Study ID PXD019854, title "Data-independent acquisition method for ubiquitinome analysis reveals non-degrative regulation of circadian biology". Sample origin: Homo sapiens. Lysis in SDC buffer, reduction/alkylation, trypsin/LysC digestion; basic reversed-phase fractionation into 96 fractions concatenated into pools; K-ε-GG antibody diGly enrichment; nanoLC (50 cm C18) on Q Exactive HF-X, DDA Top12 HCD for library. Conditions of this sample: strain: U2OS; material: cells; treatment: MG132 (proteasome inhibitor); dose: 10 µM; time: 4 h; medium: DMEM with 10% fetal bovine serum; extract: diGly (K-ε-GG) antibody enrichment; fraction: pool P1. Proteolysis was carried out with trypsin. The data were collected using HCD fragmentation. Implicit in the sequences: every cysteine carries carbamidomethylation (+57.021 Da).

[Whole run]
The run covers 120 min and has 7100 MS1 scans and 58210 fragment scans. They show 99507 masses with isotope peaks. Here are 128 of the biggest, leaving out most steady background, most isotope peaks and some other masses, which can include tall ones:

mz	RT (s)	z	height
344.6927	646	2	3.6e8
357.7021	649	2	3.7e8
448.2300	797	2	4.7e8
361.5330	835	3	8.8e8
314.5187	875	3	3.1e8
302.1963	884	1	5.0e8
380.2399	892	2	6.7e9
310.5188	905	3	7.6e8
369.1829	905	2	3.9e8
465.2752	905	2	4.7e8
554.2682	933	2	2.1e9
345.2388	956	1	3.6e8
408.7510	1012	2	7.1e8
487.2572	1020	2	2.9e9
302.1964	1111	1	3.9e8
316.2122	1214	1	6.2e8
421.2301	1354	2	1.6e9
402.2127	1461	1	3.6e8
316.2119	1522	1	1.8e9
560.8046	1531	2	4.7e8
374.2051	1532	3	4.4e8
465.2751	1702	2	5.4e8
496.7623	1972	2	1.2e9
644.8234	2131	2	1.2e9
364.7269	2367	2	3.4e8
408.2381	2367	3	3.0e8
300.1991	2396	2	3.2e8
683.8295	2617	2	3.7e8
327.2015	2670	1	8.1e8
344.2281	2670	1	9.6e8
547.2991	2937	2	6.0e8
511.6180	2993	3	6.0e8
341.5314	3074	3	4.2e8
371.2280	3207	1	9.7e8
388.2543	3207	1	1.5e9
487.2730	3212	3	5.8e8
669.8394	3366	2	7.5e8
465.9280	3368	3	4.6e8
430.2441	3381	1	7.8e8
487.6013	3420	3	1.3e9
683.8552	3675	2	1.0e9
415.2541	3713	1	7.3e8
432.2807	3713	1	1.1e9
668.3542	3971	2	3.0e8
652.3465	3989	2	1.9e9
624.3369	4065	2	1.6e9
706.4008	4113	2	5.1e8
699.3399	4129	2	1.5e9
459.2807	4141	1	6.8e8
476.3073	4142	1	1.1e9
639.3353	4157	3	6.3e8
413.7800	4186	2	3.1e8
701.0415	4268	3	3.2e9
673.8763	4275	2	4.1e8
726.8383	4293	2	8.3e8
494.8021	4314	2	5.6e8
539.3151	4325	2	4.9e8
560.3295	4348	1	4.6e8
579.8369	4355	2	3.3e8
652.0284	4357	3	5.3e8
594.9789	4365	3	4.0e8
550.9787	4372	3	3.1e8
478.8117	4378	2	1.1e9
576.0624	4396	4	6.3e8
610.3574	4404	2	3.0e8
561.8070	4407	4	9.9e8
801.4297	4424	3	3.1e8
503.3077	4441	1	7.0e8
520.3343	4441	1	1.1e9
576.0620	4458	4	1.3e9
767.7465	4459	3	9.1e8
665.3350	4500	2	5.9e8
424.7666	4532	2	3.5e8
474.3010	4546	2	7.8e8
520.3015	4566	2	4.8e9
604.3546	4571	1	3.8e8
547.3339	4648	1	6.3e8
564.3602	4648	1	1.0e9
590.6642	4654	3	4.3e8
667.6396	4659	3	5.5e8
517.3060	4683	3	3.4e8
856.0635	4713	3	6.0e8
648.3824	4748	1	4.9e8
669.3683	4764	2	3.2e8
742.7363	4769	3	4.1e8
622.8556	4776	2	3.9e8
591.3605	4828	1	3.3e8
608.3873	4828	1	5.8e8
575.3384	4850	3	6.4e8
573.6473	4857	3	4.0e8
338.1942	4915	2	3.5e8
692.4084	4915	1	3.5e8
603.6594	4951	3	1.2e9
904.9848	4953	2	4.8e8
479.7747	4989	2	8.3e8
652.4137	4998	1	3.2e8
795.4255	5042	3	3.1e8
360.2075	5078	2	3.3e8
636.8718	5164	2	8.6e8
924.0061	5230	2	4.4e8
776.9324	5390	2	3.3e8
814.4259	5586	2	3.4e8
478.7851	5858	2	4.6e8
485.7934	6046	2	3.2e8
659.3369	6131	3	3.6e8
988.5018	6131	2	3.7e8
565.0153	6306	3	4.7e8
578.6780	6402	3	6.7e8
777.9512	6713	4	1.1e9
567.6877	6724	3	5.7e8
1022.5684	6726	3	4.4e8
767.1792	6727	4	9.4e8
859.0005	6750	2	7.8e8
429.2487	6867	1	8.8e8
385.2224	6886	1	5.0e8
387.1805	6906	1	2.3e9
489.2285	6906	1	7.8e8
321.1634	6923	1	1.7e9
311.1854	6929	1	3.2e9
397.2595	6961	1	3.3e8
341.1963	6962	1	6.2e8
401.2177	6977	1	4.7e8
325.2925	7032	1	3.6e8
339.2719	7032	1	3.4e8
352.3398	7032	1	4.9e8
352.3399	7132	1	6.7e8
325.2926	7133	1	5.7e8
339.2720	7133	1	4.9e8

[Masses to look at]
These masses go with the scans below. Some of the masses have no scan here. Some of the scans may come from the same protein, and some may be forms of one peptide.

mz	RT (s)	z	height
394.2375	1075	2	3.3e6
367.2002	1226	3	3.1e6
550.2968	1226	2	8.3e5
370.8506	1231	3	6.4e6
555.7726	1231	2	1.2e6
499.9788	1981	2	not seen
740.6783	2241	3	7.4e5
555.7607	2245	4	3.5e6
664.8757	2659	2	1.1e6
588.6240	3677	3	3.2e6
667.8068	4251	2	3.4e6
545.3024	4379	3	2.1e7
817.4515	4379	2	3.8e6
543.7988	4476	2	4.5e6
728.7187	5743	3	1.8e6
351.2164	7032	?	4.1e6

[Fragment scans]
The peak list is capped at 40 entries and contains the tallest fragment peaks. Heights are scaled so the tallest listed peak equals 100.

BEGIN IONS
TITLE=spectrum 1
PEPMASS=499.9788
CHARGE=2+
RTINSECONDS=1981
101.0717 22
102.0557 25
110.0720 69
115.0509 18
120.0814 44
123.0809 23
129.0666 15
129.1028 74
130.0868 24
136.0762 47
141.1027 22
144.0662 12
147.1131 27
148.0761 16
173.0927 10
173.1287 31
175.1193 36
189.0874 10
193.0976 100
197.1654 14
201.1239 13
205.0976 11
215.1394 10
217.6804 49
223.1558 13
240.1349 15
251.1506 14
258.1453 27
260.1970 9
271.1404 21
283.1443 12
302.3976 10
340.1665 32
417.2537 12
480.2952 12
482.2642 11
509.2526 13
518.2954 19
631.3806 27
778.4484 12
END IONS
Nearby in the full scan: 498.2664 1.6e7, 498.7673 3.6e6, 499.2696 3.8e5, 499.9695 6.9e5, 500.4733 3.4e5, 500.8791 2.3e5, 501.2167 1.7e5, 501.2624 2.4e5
Candidate: unassigned

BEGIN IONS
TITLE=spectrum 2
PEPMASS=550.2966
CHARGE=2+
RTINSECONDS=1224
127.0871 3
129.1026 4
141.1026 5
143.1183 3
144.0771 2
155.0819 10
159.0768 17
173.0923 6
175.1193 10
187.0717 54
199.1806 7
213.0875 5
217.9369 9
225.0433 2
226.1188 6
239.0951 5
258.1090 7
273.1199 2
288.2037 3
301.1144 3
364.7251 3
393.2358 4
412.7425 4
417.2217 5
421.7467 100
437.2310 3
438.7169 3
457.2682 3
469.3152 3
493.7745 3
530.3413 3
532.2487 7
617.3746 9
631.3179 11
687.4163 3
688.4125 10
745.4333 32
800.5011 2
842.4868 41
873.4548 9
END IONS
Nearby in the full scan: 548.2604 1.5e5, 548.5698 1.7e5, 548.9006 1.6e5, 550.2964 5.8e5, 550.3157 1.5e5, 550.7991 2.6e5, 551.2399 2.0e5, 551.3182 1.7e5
Candidate: DAAPGASK[GG]LR (high, 99%)
Fragment matches:
175.12,y1
288.20,y2
530.34,y3
617.37,y4
688.41,y5
745.43,y6
842.49,y7
421.75,y7 2+
457.27,y8 2+
187.07,b2
258.11,b3
412.74,y7-H2O 2+
159.08,a2
127.09,int(PG-CO)
155.08,int(PG)
226.12,int(APG)

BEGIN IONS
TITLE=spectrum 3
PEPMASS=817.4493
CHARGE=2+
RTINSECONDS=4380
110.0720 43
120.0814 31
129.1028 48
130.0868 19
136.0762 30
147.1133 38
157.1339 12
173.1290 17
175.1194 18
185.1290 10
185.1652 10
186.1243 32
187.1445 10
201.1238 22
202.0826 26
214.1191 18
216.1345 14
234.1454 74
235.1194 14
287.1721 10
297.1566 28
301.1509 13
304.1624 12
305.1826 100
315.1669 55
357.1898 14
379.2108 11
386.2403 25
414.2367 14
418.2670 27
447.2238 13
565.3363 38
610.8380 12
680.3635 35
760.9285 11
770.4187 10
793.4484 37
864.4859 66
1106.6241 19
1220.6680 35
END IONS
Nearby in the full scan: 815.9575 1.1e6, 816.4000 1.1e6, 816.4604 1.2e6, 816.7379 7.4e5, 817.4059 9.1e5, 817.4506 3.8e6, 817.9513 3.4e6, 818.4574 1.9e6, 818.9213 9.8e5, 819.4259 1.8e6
Candidate: ISNVNK[GG]ALDFIASK (high, 99%)
Fragment matches:
147.11,y1
234.15,y2
305.18,y3
418.27,y4
565.34,y5
680.36,y6
793.45,y7
864.49,y8
1106.62,y9
1220.67,y10
610.84,y10 2+
201.12,b2
315.17,b3
414.24,b4
770.42,b6
129.10,y1-H2O
130.09,y1-NH3
216.13,y2-H2O
297.16,b3-H2O
173.13,a2
287.17,a3
386.24,a4
157.13,int(AL-CO)
185.13,int(AL)
186.12,int(NV-CO)
202.08,int(SN)
214.12,int(NV)
301.15,int(SNV)
357.19,int(NK[GG])
447.22,int(ALDF)
120.08,Imm-F

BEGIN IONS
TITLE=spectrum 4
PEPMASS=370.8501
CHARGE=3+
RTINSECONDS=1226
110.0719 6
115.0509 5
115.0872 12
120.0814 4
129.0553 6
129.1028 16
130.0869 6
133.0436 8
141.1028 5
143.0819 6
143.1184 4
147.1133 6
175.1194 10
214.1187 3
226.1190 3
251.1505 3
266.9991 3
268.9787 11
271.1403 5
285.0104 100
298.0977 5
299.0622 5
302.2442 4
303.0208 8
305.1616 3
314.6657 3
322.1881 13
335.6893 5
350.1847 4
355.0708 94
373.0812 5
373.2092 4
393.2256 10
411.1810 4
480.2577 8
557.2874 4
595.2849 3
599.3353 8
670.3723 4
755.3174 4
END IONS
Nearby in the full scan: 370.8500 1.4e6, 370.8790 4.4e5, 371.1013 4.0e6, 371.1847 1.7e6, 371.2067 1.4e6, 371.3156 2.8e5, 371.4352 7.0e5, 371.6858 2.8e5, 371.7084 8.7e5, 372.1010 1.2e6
Candidate: LK[GG]CDSAFR (fairly high, 90%)
Fragment matches:
175.12,y1
322.19,y2
393.23,y3
480.26,y4
595.28,y5
755.32,y6
305.16,y2-NH3
120.08,Imm-F
133.04,Imm-C(cam)

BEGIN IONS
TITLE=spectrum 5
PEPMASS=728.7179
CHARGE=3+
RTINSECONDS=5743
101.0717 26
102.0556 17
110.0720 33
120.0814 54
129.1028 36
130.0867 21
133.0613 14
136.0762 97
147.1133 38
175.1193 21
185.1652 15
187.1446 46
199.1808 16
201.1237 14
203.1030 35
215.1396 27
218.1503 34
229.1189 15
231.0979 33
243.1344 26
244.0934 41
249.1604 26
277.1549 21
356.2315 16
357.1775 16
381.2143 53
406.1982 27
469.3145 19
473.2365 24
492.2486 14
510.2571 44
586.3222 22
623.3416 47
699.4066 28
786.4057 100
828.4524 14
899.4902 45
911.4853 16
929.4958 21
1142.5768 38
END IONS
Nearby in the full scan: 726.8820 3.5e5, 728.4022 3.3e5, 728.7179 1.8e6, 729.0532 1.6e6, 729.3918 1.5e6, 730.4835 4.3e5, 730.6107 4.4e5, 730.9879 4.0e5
Candidate: TEK[GG]LLETIDQLYLEYAK (high, 99%)
Fragment matches:
147.11,y1
218.15,y2
381.21,y3
510.26,y4
623.34,y5
786.41,y6
899.49,y7
1142.58,y9
231.10,b2
473.24,b3
586.32,b4
699.41,b5
828.45,b6
929.50,b7
129.10,y1-H2O
130.09,y1-NH3
201.12,y2-NH3
492.25,y4-H2O
911.49,b7-H2O
203.10,a2
187.14,int(TI-CO)
215.14,int(TI)
229.12,int(ID)
243.13,int(LE)
244.09,int(DQ)
249.16,int(LY-CO)
277.15,int(LY)
356.23,int(K[GG]L)
357.18,int(IDQ)
406.20,int(YLE)
469.31,int(K[GG]LL)
101.07,Imm-Q
102.06,Imm-E
136.08,Imm-Y

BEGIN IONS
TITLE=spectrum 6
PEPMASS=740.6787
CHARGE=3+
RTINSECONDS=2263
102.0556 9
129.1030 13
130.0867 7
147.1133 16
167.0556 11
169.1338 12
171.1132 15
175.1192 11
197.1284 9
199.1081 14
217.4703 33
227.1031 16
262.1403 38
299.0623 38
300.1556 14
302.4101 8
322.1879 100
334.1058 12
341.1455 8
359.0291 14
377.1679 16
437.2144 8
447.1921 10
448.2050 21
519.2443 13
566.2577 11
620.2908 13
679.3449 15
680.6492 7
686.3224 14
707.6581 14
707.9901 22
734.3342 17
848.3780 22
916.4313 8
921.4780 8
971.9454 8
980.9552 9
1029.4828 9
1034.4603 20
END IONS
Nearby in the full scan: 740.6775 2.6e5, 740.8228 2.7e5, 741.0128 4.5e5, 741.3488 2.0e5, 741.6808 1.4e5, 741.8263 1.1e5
Candidate: VPENTM[Oxidation]HAM[Oxidation]QQK[GG]LEDFR (fairly high, 90%)
Fragment matches:
175.12,y1
322.19,y2
437.21,y3
566.26,y4
679.34,y5
921.48,y6
707.66,y16 3+
197.13,b2
169.13,a2
341.15,int(PEN)
102.06,Imm-E
707.99,y16 3+ M+1

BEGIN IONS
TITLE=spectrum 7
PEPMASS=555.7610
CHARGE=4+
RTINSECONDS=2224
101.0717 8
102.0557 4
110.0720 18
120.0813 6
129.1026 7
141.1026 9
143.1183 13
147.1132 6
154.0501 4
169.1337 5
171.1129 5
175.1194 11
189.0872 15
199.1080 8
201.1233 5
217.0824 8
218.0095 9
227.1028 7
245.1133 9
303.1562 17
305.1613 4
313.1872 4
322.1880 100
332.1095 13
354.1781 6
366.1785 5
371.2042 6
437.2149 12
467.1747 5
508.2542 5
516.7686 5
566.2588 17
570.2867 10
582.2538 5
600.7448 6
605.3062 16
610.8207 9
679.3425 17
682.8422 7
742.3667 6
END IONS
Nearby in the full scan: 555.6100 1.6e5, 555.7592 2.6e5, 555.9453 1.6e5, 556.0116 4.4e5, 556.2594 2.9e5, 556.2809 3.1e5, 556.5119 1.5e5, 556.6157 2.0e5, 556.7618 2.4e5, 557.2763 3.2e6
The same neutral mass as scan 6, in a different charge state. Shared peaks include scan 6's y1, y2, y3, y4 and y5.
Candidate: VPENTM[Oxidation]HAM[Oxidation]QQK[GG]LEDFR (fairly high, 90%)
Fragment matches:
175.12,y1
322.19,y2
437.21,y3
566.26,y4
679.34,y5
305.16,y2-NH3
169.13,a2
199.11,int(PE-CO)
227.10,int(PE)
371.20,int(QK[GG])
101.07,Imm-Q
102.06,Imm-E
110.07,Imm-H
120.08,Imm-F

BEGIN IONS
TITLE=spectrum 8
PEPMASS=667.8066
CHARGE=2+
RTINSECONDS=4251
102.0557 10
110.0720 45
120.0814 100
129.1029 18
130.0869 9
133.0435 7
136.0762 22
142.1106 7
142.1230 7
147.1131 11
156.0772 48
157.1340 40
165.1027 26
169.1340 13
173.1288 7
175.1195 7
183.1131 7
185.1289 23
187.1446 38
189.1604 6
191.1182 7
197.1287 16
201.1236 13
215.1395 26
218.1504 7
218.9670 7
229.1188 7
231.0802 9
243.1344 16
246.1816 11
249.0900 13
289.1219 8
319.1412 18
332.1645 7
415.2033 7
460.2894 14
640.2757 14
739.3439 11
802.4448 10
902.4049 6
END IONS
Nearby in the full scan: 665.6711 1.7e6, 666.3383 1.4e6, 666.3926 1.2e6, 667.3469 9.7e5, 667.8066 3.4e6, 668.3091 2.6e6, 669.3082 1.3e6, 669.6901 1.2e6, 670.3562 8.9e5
Candidate: AIM[Oxidation]TYVSSFYH (high, 99%)
Fragment matches:
156.08,y1
319.14,y2
640.28,y5
739.34,y6
902.40,y7
185.13,b2
332.16,b3
415.20,b4-H2O
157.13,a2
231.08,int(M[Oxidation]T-H2O)
249.09,int(M[Oxidation]T)
110.07,Imm-H
120.08,Imm-F
136.08,Imm-Y

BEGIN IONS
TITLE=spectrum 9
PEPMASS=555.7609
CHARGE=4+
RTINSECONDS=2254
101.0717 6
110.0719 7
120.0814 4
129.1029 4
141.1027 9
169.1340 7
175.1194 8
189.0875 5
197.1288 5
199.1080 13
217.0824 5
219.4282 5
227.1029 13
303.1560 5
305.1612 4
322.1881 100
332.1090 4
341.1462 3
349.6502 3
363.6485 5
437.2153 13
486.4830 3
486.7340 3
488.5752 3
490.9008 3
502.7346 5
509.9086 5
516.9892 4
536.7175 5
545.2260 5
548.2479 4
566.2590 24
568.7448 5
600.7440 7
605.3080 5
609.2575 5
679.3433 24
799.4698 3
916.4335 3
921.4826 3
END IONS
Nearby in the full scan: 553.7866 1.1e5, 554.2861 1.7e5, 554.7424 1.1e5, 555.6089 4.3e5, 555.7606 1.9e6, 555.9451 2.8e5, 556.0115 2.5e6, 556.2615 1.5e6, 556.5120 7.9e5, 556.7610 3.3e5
The same neutral mass as scan 6, at another charge and at about the same time. The peaks in common include that scan's b2, y1, y2, y3, y4, y5 and y6.
Candidate: VPENTM[Oxidation]HAM[Oxidation]QQK[GG]LEDFR (fairly high, 90%)
Fragment matches:
175.12,y1
322.19,y2
437.22,y3
566.26,y4
679.34,y5
921.48,y6
197.13,b2
305.16,y2-NH3
548.25,y4-H2O
169.13,a2
199.11,int(PE-CO)
227.10,int(PE)
341.15,int(PEN)
101.07,Imm-Q
110.07,Imm-H
120.08,Imm-F

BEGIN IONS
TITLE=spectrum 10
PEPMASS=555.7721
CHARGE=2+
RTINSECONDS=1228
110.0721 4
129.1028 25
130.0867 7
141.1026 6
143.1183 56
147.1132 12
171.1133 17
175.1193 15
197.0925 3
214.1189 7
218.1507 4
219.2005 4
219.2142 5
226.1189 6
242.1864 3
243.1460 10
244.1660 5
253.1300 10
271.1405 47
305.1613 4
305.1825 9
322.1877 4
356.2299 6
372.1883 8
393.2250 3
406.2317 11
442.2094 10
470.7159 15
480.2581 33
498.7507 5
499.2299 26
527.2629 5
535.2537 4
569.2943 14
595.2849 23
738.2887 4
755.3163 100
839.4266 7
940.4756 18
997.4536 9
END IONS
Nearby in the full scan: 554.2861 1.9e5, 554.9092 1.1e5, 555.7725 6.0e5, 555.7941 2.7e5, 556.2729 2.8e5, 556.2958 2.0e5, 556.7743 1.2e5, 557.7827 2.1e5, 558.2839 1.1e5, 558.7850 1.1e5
Same neutral mass as scan 4, in a different charge state and at about the same time. Shared peaks include that scan's y1, y2, y3, y4, y5 and y6.
Candidate: LK[GG]CDSAFR (high, 99%)
Fragment matches:
175.12,y1
322.19,y2
393.23,y3
480.26,y4
595.28,y5
755.32,y6
997.45,y7
499.23,y7 2+
356.23,b2
305.16,y2-NH3
738.29,y6-NH3

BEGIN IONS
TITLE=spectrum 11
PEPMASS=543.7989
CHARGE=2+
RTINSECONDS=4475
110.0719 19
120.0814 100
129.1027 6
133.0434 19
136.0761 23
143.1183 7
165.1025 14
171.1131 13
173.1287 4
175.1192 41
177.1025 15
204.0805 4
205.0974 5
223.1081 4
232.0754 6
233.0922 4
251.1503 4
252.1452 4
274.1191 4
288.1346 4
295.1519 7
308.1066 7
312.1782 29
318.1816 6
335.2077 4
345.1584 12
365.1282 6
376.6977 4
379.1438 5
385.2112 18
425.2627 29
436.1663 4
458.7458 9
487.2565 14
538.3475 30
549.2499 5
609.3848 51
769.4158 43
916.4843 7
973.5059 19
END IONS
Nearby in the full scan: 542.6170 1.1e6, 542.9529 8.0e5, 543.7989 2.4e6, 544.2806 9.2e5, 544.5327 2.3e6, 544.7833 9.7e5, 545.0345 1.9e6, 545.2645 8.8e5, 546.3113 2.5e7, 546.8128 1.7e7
Candidate: LGFCALIHR (high, 99%)
Fragment matches:
175.12,y1
312.18,y2
425.26,y3
538.35,y4
609.38,y5
769.42,y6
385.21,y6 2+
916.48,y7
458.75,y7 2+
973.51,y8
487.26,y8 2+
171.11,b2
318.18,b3
549.25,b5
295.15,y2-NH3
376.70,y6-NH3 2+
143.12,a2
177.10,int(GF-CO)
204.08,int(CA-CO)
205.10,int(GF)
232.08,int(CA)
251.15,int(IH)
308.11,int(FC)
345.16,int(CAL)
365.13,int(GFC)
379.14,int(FCA)
436.17,int(GFCA)
110.07,Imm-H
120.08,Imm-F
133.04,Imm-C(cam)

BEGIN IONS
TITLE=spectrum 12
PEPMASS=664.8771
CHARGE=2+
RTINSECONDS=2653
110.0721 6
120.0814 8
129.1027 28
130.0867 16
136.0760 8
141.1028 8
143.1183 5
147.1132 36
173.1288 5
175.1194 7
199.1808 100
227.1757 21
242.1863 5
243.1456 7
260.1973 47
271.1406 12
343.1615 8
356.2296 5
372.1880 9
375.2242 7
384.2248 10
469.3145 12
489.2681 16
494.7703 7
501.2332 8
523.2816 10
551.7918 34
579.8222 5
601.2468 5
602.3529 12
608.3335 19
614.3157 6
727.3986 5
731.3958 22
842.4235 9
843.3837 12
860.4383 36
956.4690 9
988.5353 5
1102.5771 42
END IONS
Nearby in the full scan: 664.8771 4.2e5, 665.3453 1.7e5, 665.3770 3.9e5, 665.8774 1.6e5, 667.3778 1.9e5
Candidate: IIK[GG]EEINDIK (high, 99%)
Fragment matches:
147.11,y1
260.20,y2
375.22,y3
489.27,y4
602.35,y5
731.40,y6
860.44,y7
1102.58,y8
551.79,y8 2+
608.33,y9 2+
227.18,b2
469.31,b3
727.40,b5
129.10,y1-H2O
130.09,y1-NH3
242.19,y2-H2O
842.42,y7-H2O
199.18,a2
343.16,int(IND)
356.23,int(IK[GG])
372.19,int(K[GG]E)
501.23,int(K[GG]EE)
614.32,int(IK[GG]EE)

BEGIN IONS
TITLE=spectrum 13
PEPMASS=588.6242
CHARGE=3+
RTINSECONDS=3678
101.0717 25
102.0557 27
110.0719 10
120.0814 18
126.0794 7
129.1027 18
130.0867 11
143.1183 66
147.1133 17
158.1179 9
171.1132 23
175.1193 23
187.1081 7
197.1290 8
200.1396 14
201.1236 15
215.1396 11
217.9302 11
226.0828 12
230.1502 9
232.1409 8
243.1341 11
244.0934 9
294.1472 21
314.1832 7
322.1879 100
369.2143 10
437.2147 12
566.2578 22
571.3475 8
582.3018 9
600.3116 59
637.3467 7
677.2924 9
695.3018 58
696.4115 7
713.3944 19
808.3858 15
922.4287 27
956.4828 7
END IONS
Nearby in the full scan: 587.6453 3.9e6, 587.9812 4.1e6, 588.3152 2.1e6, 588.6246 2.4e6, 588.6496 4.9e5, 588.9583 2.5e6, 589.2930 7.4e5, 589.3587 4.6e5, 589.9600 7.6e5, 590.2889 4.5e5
Candidate: K[GG]AGTQIENIEEDFR (high, 99%)
Fragment matches:
175.12,y1
322.19,y2
437.21,y3
566.26,y4
695.30,y5
808.39,y6
922.43,y7
314.18,b2
600.31,b5
713.39,b6
956.48,b8
677.29,y5-H2O
582.30,b5-H2O
215.14,int(IE-CO)
226.08,int(EN-H2O)
243.13,int(IE)
244.09,int(EN)
101.07,Imm-Q
102.06,Imm-E
120.08,Imm-F

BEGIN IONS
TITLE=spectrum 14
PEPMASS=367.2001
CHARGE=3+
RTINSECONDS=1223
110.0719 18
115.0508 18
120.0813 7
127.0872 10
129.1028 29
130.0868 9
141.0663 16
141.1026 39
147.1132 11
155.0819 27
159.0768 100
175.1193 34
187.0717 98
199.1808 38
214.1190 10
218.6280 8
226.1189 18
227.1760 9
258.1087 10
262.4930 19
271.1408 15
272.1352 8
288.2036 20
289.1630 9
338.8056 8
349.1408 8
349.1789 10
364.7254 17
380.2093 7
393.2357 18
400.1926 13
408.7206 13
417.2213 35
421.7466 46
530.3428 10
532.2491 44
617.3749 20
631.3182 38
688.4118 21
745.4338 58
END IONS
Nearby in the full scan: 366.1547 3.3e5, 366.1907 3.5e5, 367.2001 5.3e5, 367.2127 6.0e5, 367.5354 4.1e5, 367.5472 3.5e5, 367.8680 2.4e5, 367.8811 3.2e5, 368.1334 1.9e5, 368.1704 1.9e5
The same neutral mass as scan 2, at another charge and at about the same time. The peaks in common include that scan's b3, y1, y2, y3, y4, y5, y6 and y7 2+.
Candidate: DAAPGASK[GG]LR (high, 99%)
Fragment matches:
175.12,y1
288.20,y2
530.34,y3
617.37,y4
688.41,y5
745.43,y6
421.75,y7 2+
187.07,b2
258.11,b3
159.08,a2
127.09,int(PG-CO)
155.08,int(PG)
226.12,int(APG)

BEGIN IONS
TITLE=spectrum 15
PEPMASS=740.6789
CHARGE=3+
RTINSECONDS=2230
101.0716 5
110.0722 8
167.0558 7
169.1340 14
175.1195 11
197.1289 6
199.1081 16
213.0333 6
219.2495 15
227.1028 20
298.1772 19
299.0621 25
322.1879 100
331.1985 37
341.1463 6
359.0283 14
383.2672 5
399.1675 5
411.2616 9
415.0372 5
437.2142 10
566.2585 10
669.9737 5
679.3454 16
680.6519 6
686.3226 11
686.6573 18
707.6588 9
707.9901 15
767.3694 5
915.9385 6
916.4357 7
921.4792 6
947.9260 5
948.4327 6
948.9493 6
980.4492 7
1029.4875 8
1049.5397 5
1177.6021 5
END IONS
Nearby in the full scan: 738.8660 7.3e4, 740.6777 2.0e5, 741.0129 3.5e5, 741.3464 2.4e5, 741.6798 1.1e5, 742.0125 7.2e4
Same neutral mass as scan 7, at another charge and at about the same time. Recurring here: that scan's y1, y2, y3, y4 and y5.
Candidate: VPENTM[Oxidation]HAM[Oxidation]QQK[GG]LEDFR (high, 99%)
Fragment matches:
175.12,y1
322.19,y2
437.21,y3
566.26,y4
679.35,y5
921.48,y6
1049.54,y7
1177.60,y8
947.93,y14 2+
707.66,y16 3+
197.13,b2
915.94,y14-CH4SO 2+
169.13,a2
298.18,a3
199.11,int(PE-CO)
227.10,int(PE)
341.15,int(PEN)
101.07,Imm-Q
110.07,Imm-H
707.99,y16 3+ M+1
916.44,y14-CH4SO 2+ M+1
948.43,y14 2+ M+1

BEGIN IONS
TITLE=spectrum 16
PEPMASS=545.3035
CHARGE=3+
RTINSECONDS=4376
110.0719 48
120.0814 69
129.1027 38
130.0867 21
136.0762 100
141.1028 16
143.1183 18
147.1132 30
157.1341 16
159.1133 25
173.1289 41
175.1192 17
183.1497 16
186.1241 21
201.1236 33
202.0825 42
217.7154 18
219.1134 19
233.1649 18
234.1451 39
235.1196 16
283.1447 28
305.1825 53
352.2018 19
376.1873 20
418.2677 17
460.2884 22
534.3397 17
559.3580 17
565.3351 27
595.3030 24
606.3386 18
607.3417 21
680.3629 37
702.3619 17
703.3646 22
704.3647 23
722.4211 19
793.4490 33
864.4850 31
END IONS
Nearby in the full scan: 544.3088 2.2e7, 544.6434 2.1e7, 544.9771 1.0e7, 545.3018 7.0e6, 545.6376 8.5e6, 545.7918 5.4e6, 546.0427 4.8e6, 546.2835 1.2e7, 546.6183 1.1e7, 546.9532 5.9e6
Same neutral mass as scan 3, at another charge and at about the same time. Shared peaks include that scan's y1, y2, y3, y4, y5, y6, y7 and y8.
Candidate: ISNVNK[GG]ALDFIASK (high, 99%)
Fragment matches:
147.11,y1
234.15,y2
305.18,y3
418.27,y4
565.34,y5
680.36,y6
793.45,y7
864.49,y8
201.12,b2
129.10,y1-H2O
130.09,y1-NH3
173.13,a2
376.19,int(LDF)
120.08,Imm-F

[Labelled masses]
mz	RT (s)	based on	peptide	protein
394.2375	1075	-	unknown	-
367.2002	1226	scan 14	DAAPGASK[GG]LR	CGAS
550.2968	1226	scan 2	DAAPGASK[GG]LR	CGAS
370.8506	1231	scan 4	LK[GG]CDSAFR	CGAS
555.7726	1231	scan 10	LK[GG]CDSAFR	CGAS
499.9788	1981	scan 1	unknown	-
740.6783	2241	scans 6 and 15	VPENTM[Oxidation]HAM[Oxidation]QQK[GG]LEDFR	ACTN1
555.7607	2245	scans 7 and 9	VPENTM[Oxidation]HAM[Oxidation]QQK[GG]LEDFR	ACTN1
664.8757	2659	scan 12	IIK[GG]EEINDIK	CGAS
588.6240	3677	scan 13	K[GG]AGTQIENIEEDFR	ACTN1 (or a close relative)
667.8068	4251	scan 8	AIM[Oxidation]TYVSSFYH	ACTN1 (or a close relative)
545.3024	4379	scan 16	ISNVNK[GG]ALDFIASK	ACTN1
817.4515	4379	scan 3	ISNVNK[GG]ALDFIASK	ACTN1
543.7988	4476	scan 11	LGFCALIHR	ACTN1
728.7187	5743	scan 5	TEK[GG]LLETIDQLYLEYAK	ACTN1
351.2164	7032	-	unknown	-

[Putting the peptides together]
- Scans 2, 4, 10, 12 and 14: 3 peptides of Cyclic GMP-AMP synthase (CGAS, Q8N884). These scans cover residues 157-166, 197-204 and 283-292 of its 522 residues.
- Scans 3, 5, 6, 7, 8, 9, 11, 13, 15 and 16: 6 peptides of Alpha-actinin-1 (ACTN1, P12814). These scans cover residues 47-60, 90-103, 177-185, 237-247, 301-317 and 500-516 of its 892 residues. 2 of the peptides could also come from a close relative.